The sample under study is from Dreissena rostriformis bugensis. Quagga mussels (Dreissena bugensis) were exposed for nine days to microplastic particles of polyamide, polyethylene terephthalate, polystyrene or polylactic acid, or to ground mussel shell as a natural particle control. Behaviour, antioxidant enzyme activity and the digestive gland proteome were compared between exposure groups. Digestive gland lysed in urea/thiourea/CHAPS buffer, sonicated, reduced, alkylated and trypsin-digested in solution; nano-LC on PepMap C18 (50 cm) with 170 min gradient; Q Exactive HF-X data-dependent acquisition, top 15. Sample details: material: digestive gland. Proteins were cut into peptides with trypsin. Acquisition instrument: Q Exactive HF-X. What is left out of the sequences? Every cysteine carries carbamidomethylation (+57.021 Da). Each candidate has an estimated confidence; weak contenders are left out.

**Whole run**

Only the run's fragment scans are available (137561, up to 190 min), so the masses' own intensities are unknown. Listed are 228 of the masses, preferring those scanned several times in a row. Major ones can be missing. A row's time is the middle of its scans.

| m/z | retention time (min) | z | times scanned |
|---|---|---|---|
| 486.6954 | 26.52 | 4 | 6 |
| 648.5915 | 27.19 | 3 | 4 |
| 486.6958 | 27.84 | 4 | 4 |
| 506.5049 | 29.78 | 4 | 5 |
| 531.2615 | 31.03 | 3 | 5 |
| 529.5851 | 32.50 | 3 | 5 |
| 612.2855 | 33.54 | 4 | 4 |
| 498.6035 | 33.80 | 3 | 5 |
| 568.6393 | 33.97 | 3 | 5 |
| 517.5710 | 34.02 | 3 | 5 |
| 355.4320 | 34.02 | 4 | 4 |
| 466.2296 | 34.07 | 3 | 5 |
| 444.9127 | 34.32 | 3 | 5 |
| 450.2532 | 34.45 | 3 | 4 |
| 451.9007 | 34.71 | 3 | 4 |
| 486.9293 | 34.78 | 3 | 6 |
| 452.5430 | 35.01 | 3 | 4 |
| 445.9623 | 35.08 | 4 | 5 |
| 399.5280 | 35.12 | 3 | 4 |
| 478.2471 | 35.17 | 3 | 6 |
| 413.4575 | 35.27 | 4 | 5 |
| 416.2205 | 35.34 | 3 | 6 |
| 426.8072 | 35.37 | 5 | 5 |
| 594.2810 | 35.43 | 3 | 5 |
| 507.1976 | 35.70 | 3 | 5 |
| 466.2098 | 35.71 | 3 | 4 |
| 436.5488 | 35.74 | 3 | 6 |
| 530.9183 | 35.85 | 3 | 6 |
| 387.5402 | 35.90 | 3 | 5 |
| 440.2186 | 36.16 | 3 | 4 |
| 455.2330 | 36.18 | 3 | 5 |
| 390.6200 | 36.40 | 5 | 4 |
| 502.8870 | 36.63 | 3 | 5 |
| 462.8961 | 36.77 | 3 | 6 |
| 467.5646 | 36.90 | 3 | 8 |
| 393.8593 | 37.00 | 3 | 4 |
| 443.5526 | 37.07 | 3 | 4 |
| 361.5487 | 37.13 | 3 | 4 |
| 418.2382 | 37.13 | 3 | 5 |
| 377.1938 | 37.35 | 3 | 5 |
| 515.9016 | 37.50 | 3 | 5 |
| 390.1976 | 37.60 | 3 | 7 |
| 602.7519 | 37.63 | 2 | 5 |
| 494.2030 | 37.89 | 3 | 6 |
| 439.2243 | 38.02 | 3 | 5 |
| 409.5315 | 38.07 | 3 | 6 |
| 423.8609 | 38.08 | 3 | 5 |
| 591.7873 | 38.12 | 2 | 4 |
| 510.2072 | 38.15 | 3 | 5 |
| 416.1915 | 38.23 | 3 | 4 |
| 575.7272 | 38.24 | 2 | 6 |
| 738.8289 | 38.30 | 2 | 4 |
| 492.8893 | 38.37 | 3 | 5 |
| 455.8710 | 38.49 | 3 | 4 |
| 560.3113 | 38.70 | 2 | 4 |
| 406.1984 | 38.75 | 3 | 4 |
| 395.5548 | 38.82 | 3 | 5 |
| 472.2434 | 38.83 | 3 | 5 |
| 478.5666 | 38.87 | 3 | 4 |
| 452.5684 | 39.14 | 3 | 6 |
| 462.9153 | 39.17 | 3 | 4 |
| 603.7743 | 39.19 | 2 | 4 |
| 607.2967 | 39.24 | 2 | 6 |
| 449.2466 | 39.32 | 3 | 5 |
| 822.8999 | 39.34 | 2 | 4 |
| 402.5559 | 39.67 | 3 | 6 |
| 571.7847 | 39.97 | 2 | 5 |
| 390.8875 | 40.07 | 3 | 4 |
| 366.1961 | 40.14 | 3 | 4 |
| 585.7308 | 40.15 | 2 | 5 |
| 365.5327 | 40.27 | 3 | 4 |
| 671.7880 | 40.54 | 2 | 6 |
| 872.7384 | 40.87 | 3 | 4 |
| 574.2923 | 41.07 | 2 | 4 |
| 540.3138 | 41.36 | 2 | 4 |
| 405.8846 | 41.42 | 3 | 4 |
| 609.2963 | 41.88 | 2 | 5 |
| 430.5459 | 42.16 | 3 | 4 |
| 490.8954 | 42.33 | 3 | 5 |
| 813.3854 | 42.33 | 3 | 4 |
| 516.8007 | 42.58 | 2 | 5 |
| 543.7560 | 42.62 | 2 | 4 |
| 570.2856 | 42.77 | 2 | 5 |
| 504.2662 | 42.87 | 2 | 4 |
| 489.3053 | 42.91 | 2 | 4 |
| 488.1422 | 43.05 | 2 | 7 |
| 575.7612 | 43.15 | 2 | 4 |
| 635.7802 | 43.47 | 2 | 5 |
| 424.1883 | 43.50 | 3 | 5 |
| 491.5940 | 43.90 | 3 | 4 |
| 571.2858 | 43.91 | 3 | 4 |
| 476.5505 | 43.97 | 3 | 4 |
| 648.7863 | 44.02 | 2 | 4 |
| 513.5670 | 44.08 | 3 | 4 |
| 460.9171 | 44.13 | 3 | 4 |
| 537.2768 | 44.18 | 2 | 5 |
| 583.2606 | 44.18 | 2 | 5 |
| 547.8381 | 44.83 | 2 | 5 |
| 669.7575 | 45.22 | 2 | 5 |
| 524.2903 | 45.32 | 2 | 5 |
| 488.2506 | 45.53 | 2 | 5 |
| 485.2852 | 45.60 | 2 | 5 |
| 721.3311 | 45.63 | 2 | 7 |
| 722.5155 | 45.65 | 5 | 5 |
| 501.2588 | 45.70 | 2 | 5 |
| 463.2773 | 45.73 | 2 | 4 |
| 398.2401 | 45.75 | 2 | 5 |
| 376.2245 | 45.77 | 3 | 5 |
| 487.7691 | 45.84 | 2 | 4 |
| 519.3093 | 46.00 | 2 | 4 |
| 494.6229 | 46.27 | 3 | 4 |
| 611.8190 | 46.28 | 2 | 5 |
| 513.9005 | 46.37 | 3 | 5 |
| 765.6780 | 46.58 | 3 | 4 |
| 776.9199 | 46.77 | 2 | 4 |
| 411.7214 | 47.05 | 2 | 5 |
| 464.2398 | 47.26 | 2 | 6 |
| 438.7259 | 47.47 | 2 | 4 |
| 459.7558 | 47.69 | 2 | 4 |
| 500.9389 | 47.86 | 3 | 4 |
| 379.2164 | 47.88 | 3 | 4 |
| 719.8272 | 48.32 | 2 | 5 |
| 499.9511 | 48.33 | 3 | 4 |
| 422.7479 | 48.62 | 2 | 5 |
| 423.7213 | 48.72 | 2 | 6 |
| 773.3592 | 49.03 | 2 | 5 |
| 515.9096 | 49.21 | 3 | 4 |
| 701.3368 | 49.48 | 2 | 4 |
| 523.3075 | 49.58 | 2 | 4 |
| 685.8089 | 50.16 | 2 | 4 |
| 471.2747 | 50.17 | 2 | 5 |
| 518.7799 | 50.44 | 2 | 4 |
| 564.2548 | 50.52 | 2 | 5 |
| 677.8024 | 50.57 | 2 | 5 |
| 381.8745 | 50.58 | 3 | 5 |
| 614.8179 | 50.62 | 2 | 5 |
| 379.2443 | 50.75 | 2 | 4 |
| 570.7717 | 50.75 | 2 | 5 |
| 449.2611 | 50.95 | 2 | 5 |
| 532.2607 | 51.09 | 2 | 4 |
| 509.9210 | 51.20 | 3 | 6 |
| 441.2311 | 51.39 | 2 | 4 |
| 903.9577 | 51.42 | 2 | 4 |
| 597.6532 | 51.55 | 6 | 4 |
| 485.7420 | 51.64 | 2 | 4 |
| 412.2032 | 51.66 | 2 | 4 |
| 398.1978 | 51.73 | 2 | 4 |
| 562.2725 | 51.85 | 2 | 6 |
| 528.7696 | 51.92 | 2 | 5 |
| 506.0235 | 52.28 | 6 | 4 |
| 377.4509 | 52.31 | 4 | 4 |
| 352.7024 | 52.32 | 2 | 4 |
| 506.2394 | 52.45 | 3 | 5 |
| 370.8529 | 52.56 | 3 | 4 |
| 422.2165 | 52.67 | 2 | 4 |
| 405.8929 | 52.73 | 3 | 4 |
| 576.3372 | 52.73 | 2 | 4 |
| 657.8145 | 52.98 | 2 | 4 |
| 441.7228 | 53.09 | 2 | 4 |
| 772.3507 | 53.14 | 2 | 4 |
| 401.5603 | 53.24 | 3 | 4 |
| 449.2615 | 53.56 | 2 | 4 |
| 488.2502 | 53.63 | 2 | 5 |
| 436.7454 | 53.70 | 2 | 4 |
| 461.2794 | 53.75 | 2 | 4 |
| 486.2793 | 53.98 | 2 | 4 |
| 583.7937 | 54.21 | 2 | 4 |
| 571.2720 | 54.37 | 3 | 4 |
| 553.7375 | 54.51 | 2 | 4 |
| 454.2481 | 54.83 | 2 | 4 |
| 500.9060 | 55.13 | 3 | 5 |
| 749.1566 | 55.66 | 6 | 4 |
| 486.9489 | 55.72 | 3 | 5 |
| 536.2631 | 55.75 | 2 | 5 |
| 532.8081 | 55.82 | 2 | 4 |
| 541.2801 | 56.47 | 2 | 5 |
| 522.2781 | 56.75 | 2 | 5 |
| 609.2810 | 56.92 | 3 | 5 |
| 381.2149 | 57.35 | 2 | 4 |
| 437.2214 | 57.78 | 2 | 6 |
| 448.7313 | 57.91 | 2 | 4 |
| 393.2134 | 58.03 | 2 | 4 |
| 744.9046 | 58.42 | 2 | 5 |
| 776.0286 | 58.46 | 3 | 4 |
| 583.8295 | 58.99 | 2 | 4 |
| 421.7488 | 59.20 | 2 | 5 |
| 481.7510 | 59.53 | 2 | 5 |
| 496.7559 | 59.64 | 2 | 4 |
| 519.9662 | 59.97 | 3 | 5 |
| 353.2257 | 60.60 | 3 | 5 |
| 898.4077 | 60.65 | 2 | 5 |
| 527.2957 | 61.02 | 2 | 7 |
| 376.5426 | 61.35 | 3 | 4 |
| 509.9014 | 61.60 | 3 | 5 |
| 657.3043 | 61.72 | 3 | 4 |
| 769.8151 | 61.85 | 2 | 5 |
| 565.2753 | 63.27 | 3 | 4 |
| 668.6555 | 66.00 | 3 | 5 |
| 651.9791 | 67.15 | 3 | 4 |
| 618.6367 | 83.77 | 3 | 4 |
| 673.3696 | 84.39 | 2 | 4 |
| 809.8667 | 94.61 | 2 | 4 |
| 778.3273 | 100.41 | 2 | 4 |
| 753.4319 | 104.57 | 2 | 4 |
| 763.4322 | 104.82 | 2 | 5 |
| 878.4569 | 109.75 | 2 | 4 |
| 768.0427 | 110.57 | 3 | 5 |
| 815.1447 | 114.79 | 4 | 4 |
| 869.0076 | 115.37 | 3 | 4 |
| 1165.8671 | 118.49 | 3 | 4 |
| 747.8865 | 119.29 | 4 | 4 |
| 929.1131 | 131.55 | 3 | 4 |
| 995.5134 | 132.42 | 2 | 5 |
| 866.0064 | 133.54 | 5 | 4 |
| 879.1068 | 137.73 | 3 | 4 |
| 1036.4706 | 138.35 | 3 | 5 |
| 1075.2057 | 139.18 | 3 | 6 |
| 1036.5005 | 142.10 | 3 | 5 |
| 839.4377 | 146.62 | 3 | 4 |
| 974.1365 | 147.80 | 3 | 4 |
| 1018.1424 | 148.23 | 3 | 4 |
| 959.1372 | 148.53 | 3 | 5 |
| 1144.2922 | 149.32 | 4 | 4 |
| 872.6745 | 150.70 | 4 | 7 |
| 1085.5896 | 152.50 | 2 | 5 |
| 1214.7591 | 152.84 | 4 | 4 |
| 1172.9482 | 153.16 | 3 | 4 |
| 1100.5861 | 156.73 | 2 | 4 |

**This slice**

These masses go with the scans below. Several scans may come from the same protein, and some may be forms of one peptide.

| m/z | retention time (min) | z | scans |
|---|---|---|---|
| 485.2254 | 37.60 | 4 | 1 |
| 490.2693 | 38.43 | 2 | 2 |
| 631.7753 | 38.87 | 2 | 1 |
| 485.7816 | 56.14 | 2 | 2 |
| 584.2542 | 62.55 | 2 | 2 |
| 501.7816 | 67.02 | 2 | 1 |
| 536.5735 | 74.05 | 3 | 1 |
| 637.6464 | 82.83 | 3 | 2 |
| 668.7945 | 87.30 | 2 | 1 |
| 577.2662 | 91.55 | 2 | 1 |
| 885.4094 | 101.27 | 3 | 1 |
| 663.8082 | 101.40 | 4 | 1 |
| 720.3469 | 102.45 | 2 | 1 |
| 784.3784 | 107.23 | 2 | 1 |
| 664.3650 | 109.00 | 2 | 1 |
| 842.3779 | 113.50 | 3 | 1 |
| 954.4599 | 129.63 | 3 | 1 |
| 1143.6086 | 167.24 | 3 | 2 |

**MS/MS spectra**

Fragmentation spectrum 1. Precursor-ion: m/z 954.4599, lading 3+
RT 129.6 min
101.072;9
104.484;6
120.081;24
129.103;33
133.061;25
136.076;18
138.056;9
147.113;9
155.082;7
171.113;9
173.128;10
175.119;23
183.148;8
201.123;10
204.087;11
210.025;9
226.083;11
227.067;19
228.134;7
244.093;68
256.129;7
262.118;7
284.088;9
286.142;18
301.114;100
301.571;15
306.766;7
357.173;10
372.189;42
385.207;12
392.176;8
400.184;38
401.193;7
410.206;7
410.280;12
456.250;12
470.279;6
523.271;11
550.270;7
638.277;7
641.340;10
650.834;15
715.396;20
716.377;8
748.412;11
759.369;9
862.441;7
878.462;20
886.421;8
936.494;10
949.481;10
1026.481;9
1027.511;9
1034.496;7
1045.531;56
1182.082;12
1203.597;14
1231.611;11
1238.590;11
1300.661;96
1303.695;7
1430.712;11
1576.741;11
Proposed peptides:
  DQGVVGIDLAGMEFEPGTPAEECAIKK - probable, 90%
Source protein: Adenosine deaminase (DPMN_046898, A0A9D4HYM2, Dreissena polymorpha)
Ion assignments: 301.114: b3; 1300.661: y12; 244.093: b2; 1045.531: y9; 372.189: a4; 400.184: b4; 129.103: y1-H2O; 120.081: immonium F; 227.067: b2-NH3; 286.142: int GID; 650.834: y12++; 1203.597: y11; 1182.082: y22++; 385.207: int VGID; 1231.611: y23++; 1576.741: y14; 226.083: b2-H2O; 523.271: y9++; 748.412: y6; 284.088: b3-NH3; 147.113: y1; 1027.511: y9-H2O; 101.072: immonium Q; 171.113: int GI; 256.129: int PGT; 155.082: int PG

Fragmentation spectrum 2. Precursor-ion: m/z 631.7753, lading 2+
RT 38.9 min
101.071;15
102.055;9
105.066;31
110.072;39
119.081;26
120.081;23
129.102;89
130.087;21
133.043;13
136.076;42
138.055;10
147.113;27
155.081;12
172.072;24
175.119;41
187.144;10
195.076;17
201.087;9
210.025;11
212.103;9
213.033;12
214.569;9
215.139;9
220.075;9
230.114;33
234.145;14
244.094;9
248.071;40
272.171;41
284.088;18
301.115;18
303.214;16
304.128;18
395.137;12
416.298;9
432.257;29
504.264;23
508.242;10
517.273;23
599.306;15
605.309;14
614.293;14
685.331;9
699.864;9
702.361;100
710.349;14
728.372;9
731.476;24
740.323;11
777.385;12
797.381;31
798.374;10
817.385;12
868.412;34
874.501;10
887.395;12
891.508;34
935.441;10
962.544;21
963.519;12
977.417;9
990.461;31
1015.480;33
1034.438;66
Proposed peptides:
  SCFASYDERK - probable, 95%
Source protein: Adenosine deaminase (DPMN_046898, A0A9D4HYM2, Dreissena polymorpha)
Ion assignments: 129.102: y1-H2O; 136.076: immonium Y; 248.071: b2; 868.412: y7; 1015.480: y8; 797.381: y6; 432.257: y3; 147.113: y1; 120.081: immonium F; 130.087: y1-NH3; 303.214: y2; 710.349: y5; 133.043: immonium C(cam); 395.137: b3; 508.242: y8++; 220.075: a2; 102.055: immonium E

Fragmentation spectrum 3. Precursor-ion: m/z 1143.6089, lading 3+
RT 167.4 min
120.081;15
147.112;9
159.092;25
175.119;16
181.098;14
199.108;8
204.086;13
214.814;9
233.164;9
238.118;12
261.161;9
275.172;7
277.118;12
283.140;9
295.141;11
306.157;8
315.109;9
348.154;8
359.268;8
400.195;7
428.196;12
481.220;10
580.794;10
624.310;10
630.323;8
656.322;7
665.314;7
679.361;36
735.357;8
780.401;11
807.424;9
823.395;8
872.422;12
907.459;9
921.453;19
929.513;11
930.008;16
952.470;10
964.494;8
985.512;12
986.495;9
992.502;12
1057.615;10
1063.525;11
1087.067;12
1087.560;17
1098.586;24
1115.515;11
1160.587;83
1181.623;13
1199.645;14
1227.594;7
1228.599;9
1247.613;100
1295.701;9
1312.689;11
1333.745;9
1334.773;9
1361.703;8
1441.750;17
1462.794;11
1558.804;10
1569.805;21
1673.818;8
Proposed peptides: unassigned

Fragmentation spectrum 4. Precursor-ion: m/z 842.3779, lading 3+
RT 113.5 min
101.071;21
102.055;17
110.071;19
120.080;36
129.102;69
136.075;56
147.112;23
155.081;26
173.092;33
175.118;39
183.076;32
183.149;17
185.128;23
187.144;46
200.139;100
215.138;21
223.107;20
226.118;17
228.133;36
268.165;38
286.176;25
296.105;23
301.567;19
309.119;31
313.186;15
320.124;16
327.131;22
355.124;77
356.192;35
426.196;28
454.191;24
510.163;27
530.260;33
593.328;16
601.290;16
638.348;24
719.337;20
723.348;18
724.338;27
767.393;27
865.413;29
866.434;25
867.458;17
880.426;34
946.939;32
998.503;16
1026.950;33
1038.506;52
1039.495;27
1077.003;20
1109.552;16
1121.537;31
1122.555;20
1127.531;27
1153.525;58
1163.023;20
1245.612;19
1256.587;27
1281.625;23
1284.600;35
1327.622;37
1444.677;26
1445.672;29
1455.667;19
Proposed peptides:
  EAGDVCYADVYKDGTGVCEFLR isolated at M+1 - probable, 90%
Source protein: RRM domain-containing protein (DPMN_009222, A0A9D4N0V1, Dreissena polymorpha)
Ion assignments: 355.124: b4-H2O; 1153.525: y10; 136.075: immonium Y; 1038.506: y9; 175.118: y1; 120.080: immonium F; 880.426: y7; 173.092: a2; 1026.950: y17++; 183.076: b2-H2O; 946.939: y16++; 1445.672: y12 13C; 865.413: y15++; 724.338: y5; 510.163: int CYAD; 1444.677: y12; 454.191: b5-H2O; 1281.625: y11; 102.055: a1

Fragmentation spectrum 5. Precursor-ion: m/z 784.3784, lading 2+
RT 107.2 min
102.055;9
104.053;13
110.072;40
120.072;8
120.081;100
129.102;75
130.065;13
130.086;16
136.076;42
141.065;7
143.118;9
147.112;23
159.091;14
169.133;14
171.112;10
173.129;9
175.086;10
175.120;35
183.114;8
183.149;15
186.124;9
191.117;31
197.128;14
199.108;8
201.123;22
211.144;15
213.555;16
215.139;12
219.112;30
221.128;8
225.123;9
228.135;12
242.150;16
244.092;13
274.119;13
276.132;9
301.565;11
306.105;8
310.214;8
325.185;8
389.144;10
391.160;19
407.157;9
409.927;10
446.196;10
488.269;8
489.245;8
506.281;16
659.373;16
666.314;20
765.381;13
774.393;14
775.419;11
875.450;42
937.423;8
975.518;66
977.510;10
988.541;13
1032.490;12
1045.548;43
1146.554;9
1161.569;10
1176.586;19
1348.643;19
Proposed peptides:
  FAGDMGLTDEEIIR isolated at M+1 - secure, 99%
Source protein: Adenosine deaminase (DPMN_046898, A0A9D4HYM2, Dreissena polymorpha)
Ion assignments: 120.081: immonium F; 1045.548: y9; 875.450: y7; 175.120: y1; 191.117: a2; 219.112: b2; 666.314: y12-NH3++; 1348.643: y12; 391.160: b4; 1176.586: y10; 659.373: y5; 774.393: y6; 244.092: int AGD; 988.541: y8; 104.053: immonium M; 102.055: immonium E; 276.132: b3

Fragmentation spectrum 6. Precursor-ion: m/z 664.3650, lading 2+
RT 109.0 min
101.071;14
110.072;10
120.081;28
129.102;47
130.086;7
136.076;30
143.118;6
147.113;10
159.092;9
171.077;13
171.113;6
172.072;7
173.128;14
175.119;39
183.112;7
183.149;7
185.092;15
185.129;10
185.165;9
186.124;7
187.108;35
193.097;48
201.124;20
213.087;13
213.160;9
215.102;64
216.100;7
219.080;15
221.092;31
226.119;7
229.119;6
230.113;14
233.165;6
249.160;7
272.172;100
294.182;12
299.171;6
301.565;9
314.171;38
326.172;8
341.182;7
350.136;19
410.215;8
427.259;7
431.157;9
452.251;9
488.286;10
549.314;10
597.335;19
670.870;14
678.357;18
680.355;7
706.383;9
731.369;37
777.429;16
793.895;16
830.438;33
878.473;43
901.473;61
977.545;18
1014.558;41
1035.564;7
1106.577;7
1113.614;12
Proposed peptides:
  DVVLAVNEALER - secure, 99%
Source protein: Adenosine deaminase (DPMN_046898, A0A9D4HYM2, Dreissena polymorpha)
Ion assignments: 215.102: b2; 901.473: y8; 1014.558: y9; 175.119: y1; 314.171: b3; 731.369: y6; 187.108: a2; 830.438: y7; 488.286: y4; 427.259: b4
Further peaks fit a co-eluting peptide: GYEVTVENFIR, charge 2, m/z 663.84; its peaks: 221.092: b2; 350.136: b3; 549.314: y4; 678.357: y5; 777.429: y6; 878.473: y7; 977.545: y8; 1106.577: y9

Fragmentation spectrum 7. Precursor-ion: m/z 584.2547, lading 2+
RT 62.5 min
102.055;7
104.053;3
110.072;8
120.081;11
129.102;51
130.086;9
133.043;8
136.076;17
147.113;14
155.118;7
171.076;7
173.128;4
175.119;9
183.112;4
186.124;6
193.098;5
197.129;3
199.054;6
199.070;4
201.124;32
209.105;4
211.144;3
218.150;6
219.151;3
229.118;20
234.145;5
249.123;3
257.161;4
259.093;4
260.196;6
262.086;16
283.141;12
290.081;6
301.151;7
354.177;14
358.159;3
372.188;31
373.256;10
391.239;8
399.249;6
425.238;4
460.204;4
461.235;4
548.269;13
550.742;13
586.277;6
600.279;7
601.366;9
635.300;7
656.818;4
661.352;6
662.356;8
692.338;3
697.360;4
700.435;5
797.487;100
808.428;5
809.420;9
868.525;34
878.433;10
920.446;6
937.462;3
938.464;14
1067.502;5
Proposed peptides: no reliable match

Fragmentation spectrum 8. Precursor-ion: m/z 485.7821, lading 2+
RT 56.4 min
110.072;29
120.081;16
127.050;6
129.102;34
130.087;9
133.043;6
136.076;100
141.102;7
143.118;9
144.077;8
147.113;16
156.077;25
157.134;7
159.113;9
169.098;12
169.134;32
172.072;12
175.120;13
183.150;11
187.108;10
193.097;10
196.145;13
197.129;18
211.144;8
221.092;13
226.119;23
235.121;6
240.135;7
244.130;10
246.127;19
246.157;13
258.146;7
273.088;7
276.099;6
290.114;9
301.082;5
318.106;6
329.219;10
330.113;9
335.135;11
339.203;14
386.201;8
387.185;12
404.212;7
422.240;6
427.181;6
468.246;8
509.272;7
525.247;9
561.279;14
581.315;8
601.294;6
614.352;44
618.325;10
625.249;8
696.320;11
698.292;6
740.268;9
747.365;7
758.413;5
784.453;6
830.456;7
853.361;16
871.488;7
Proposed peptides:
  VSGIPIQEK - secure, 99%
Source protein: Steroid 5-alpha reductase C-terminal domain-containing protein (DPMN_062471, A0A9D4C9A5, Dreissena polymorpha)
Ion assignments: 614.352: y5; 129.102: y1-H2O; 226.119: b3-H2O; 147.113: y1; 339.203: b4-H2O; 169.098: b2-H2O; 387.185: y3-NH3; 244.130: b3; 187.108: b2; 159.113: a2; 130.087: y1-NH3; 386.201: y3-H2O; 468.246: int PIQE; 871.488: y8; 258.146: y2-H2O; 404.212: y3; 784.453: y7

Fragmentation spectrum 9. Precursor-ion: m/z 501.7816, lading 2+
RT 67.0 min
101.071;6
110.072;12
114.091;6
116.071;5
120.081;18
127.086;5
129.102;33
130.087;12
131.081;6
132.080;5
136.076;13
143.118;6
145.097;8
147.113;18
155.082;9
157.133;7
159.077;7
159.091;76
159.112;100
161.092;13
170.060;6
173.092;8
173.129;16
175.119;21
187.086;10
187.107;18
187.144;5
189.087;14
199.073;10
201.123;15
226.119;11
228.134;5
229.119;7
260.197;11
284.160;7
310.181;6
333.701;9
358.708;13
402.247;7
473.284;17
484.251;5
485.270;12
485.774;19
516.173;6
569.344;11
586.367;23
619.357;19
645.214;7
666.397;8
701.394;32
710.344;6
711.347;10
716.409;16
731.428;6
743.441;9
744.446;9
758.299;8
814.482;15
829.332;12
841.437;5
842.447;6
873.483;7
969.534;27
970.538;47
Proposed peptides: unknown

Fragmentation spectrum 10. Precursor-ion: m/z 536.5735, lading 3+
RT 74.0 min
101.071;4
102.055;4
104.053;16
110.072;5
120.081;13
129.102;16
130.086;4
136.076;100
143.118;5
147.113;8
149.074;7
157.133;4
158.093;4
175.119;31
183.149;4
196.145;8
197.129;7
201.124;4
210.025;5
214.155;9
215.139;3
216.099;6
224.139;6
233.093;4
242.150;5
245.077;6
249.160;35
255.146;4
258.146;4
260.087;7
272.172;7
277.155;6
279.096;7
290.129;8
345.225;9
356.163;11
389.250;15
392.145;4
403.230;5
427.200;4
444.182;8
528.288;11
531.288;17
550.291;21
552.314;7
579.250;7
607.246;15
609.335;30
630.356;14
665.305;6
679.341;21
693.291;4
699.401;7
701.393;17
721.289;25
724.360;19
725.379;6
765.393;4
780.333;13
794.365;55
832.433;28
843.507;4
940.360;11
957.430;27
Proposed peptides:
  DRDGYNYDGYTLR - secure, 99%
Source protein: RRM domain-containing protein (DPMN_009222, A0A9D4N0V1, Dreissena polymorpha)
Ion assignments: 136.076: immonium Y; 175.119: y1; 609.335: y5; 721.289: b6; 724.360: y6; 607.246: b5; 389.250: y3; 444.182: b4; 552.314: y4; 579.250: a5; 158.093: y1-NH3; 693.291: a6
Further peaks fit a co-eluting peptide: QLMAVADVAR, charge 2, m/z 537.29; its peaks: 242.150: b2; 345.225: y3; 531.288: y5; 630.356: y6; 701.393: y7; 832.433: y8

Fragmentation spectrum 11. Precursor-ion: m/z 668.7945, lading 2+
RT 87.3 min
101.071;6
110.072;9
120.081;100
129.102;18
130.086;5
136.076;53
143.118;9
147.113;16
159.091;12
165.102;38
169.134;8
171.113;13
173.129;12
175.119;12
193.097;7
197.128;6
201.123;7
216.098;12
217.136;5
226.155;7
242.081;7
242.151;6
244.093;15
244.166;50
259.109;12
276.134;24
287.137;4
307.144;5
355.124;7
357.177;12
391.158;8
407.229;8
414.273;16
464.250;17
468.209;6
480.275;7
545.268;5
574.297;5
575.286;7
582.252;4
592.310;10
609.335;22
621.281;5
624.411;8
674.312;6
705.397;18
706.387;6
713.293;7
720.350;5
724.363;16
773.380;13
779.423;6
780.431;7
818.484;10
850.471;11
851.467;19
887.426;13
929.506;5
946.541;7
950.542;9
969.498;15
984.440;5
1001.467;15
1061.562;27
Compared with scan 10, this peptide measures about 271.12 Da lighter. The peaks in common include that scan's y1, y5 and y6.
Proposed peptides:
  DGYNYDGYTLR - secure, 99%
Source protein: RRM domain-containing protein (DPMN_009222, A0A9D4N0V1, Dreissena polymorpha)
Ion assignments: 136.076: immonium Y; 609.335: y5; 724.363: y6; 1001.467: y8; 887.426: y7; 175.119: y1; 592.310: y5-NH3; 984.440: y8-NH3

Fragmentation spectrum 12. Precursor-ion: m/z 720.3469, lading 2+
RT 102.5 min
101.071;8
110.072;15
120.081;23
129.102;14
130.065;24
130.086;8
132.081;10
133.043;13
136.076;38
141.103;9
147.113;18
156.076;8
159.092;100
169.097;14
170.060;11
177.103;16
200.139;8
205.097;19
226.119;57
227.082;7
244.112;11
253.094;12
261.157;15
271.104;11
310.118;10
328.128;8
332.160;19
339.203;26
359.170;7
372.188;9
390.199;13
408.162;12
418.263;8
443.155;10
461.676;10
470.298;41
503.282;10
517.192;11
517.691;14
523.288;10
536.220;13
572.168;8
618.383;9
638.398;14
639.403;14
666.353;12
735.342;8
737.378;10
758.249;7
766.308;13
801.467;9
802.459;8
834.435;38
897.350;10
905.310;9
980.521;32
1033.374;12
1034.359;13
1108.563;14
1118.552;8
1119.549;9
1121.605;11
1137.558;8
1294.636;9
Proposed peptides:
  WGTDPNFVNYVK - probable, 90%
Source protein: Steroid 5-alpha reductase C-terminal domain-containing protein (DPMN_062471, A0A9D4C9A5, Dreissena polymorpha)
Ion assignments: 159.092: immonium W; 136.076: immonium Y; 980.521: y8; 120.081: immonium F; 147.113: y1; 129.102: y1-H2O; 244.112: b2; 523.288: y4; 130.086: y1-NH3; 735.342: int PNFVNY; 359.170: int PNF

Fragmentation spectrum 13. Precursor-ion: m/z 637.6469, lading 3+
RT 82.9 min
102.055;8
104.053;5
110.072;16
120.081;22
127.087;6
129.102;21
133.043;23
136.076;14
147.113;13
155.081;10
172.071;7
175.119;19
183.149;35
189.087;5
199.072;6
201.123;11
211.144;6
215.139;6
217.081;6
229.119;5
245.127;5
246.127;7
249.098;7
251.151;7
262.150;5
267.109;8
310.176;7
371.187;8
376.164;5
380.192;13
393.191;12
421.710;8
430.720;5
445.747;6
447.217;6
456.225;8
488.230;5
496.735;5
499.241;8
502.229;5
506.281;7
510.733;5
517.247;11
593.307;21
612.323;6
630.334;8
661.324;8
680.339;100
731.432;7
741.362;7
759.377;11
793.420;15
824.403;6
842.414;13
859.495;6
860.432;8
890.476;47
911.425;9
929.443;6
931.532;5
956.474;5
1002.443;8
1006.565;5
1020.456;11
Proposed peptides:
  EHIHLETCPISSIMSR isolated at M+1 - secure, 99%
Source protein: Adenosine deaminase (DPMN_046898, A0A9D4HYM2, Dreissena polymorpha)
Ion assignments: 680.339: y6; 890.476: y8; 183.149: int PI-CO; 133.043: immonium C(cam); 593.307: y5; 175.119: y1; 110.072: immonium H; 793.420: y7; 380.192: b3; 842.414: b7-H2O; 393.191: y3; 759.377: b6; 517.247: b4; 1020.456: b8; 201.123: int IS; 421.710: b7-H2O++; 630.334: b5; 1002.443: b8-H2O; 499.241: b4-H2O; 860.432: b7; 267.109: b2; 371.187: b6-H2O++; 102.055: a1; 251.151: int HI; 506.281: y4; 741.362: b6-H2O; 249.098: b2-H2O; 445.747: y8++; 211.144: int PI; 612.323: b5-H2O; 245.127: y2-NH3; 262.150: y2; 510.733: b8++; 376.164: y3-NH3; 430.720: b7++; 104.053: immonium M

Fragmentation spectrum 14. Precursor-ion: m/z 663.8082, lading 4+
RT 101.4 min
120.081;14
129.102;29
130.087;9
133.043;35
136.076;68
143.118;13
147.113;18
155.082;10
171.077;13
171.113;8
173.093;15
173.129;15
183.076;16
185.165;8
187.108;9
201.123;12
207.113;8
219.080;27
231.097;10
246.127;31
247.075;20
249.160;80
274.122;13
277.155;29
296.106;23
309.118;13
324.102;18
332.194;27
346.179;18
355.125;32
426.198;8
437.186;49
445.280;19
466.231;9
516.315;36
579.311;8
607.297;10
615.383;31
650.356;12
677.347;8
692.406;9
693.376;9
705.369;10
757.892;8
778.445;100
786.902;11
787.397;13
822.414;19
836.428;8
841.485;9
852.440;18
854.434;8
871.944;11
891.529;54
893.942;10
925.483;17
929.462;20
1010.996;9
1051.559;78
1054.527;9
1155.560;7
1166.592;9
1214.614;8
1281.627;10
Proposed peptides:
  EAGDVCYADVYKDGTGVCEFLRK - secure, 99%
Source protein: RRM domain-containing protein (DPMN_009222, A0A9D4N0V1, Dreissena polymorpha)
Ion assignments: 136.076: immonium Y; 133.043: immonium C(cam); 355.125: b4-H2O; 129.102: y1-H2O; 929.462: y16++; 852.440: y6; 147.113: y1; 183.076: b2-H2O; 173.093: a2; 120.081: immonium F; 787.397: y13++ 13C; 786.902: y13++; 1281.627: y11; 893.942: y15++; 705.369: y12++; 1166.592: y10; 130.087: y1-NH3; 1010.996: y17++; 692.406: y5; 836.428: y14++

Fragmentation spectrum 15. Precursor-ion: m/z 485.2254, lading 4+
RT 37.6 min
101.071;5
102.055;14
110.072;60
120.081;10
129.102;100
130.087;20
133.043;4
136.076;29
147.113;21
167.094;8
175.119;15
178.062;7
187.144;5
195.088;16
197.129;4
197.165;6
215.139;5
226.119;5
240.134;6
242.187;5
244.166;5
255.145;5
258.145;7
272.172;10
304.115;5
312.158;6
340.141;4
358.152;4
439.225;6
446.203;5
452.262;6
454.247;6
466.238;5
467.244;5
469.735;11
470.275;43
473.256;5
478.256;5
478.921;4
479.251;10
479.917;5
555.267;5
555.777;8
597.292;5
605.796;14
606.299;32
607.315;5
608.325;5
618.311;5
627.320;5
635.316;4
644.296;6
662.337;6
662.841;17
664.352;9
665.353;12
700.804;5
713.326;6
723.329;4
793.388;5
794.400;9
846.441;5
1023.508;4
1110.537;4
Proposed peptides: none found

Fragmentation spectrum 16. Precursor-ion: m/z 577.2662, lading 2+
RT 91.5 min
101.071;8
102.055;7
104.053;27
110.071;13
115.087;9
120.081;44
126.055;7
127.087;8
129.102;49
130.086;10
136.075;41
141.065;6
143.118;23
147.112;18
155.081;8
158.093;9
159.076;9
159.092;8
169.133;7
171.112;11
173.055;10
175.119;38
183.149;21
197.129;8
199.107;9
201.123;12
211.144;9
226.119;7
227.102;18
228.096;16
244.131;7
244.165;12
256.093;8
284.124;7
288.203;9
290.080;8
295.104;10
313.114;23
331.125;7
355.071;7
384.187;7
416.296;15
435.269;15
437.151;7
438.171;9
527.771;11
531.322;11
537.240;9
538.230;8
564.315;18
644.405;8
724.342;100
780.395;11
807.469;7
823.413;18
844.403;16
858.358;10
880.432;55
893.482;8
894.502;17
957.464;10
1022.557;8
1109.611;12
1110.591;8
Proposed peptides:
  DGTGVCEFLR - secure, 99%
Source protein: RRM domain-containing protein (DPMN_009222, A0A9D4N0V1, Dreissena polymorpha)
Ion assignments: 724.342: y5; 880.432: y7; 120.081: immonium F; 175.119: y1; 313.114: b4-H2O; 564.315: y4; 823.413: y6; 435.269: y3; 173.055: b2; 158.093: y1-NH3; 288.203: y2; 256.093: b3-H2O; 331.125: b4; 437.151: int CEF; 102.055: immonium E
Further peaks fit a co-eluting peptide: MGGPEFSQSYLDKLR, charge 3, m/z 576.62; its peaks: 416.296: y3; 531.322: y4; 644.405: y5; 807.469: y6; 894.502: y7; 1022.557: y8

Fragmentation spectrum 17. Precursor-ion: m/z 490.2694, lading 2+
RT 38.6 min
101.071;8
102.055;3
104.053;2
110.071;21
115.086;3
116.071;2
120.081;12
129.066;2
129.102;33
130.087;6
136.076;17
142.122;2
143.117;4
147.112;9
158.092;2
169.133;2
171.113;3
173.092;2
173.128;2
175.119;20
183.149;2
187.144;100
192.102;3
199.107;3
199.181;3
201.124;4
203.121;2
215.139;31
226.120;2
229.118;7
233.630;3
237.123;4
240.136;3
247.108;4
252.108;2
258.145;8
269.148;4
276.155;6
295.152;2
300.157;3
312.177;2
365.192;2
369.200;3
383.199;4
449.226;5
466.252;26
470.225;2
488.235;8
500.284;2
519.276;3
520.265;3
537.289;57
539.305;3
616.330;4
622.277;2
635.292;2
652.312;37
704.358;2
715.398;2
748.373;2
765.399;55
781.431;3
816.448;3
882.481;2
Proposed peptides: none found

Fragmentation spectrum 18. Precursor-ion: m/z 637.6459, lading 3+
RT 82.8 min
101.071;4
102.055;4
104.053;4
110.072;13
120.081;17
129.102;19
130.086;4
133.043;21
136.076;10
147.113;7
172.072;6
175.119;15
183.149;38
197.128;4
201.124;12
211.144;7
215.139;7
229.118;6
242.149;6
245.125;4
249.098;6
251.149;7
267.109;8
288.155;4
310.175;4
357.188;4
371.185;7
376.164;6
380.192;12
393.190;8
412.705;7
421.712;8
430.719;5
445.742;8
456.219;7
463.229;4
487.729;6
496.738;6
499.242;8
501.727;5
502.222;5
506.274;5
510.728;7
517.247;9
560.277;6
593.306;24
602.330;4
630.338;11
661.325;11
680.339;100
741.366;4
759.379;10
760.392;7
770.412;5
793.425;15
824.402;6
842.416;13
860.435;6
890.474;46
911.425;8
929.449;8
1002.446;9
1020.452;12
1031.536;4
Proposed peptides:
  EHIHLETCPISSIMSR isolated at M+1 - secure, 99%
Source protein: Adenosine deaminase (DPMN_046898, A0A9D4HYM2, Dreissena polymorpha)
Ion assignments: 680.339: y6; 890.474: y8; 183.149: int PI-CO; 593.306: y5; 133.043: immonium C(cam); 175.119: y1; 793.425: y7; 110.072: immonium H; 842.416: b7-H2O; 201.124: int IS; 380.192: b3; 1020.452: b8; 630.338: b5; 759.379: b6; 1002.446: b8-H2O; 517.247: b4; 267.109: b2; 421.712: b7-H2O++; 445.742: y8++; 393.190: y3; 499.242: b4-H2O; 371.185: b6-H2O++; 211.144: int PI; 510.728: b8++; 251.149: int HI; 249.098: b2-H2O; 860.435: b7; 376.164: y3-NH3; 506.274: y4; 430.719: b7++; 501.727: b8-H2O++; 102.055: a1; 104.053: immonium M; 245.125: y2-NH3; 288.155: y5-H2O++; 741.366: b6-H2O

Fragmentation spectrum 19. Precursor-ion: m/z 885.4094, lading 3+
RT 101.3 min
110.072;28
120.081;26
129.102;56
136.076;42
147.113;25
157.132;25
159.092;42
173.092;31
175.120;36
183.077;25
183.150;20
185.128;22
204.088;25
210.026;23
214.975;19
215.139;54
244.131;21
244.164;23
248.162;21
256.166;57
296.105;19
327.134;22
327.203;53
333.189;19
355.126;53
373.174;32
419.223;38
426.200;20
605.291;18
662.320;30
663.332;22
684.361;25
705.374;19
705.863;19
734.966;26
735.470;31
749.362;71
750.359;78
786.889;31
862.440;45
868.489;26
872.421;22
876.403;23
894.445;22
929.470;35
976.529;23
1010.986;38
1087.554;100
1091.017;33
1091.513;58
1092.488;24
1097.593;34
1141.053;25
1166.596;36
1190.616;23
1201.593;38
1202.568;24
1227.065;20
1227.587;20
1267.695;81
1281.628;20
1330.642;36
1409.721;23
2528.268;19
Proposed peptides:
  EAGDVCYADVYKDGTGVCEFLRK isolated at M+2 - probable, 90%
Source protein: RRM domain-containing protein (DPMN_009222, A0A9D4N0V1, Dreissena polymorpha)
Ion assignments: 1091.513: y18++ 13C; 129.102: y1-H2O; 355.126: b4-H2O; 136.076: immonium Y; 1010.986: y17++; 1166.596: y10; 929.470: y16++; 1091.017: y18++; 173.092: a2; 786.889: y13++; 120.081: immonium F; 147.113: y1; 183.077: b2-H2O; 1409.721: y12; 1281.628: y11; 705.374: y12++

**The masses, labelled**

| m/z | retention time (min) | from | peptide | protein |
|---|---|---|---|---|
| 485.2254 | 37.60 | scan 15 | unknown | - |
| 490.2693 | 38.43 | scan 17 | unknown | - |
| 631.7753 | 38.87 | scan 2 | SCFASYDERK | Adenosine deaminase (A0A9D4HYM2) |
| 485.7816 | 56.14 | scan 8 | VSGIPIQEK | Steroid 5-alpha reductase C-terminal domain-containing protein (A0A9D4C9A5) |
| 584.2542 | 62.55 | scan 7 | unknown | - |
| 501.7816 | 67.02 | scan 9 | unknown | - |
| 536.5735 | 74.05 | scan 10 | DRDGYNYDGYTLR | RRM domain-containing protein (A0A9D4N0V1) |
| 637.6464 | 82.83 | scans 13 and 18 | EHIHLETCPISSIMSR isolated at M+1 | Adenosine deaminase (A0A9D4HYM2) |
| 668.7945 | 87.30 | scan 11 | DGYNYDGYTLR | RRM domain-containing protein (A0A9D4N0V1) |
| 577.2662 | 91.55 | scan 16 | DGTGVCEFLR | RRM domain-containing protein (A0A9D4N0V1) |
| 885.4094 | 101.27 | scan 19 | EAGDVCYADVYKDGTGVCEFLRK isolated at M+2 | RRM domain-containing protein (A0A9D4N0V1) |
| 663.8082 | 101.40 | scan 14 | EAGDVCYADVYKDGTGVCEFLRK | RRM domain-containing protein (A0A9D4N0V1) |
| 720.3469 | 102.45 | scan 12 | WGTDPNFVNYVK | Steroid 5-alpha reductase C-terminal domain-containing protein (A0A9D4C9A5) |
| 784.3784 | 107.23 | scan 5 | FAGDMGLTDEEIIR isolated at M+1 | Adenosine deaminase (A0A9D4HYM2) |
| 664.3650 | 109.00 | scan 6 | DVVLAVNEALER | Adenosine deaminase (A0A9D4HYM2) |
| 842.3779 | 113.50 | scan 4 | EAGDVCYADVYKDGTGVCEFLR isolated at M+1 | RRM domain-containing protein (A0A9D4N0V1) |
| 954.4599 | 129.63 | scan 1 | DQGVVGIDLAGMEFEPGTPAEECAIKK | Adenosine deaminase (A0A9D4HYM2) |
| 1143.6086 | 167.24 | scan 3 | unknown | - |

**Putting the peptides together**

- Scans 1, 2, 5, 6, 13 and 18: 5 peptides of Adenosine deaminase (DPMN_046898, A0A9D4HYM2, Dreissena polymorpha). These scans cover residues 140-151, 186-212, 268-283, 324-337 and 345-354 of its 367 residues.
- Scans 4, 10, 11, 14, 16 and 19: 5 peptides of RRM domain-containing protein (DPMN_009222, A0A9D4N0V1, Dreissena polymorpha). These scans cover residues 18-30 and 112-134 of its 215 residues.
- Scans 8 and 12: 2 peptides of Steroid 5-alpha reductase C-terminal domain-containing protein (DPMN_062471, A0A9D4C9A5, Dreissena polymorpha). These scans cover residues 221-229 and 235-246 of its 256 residues.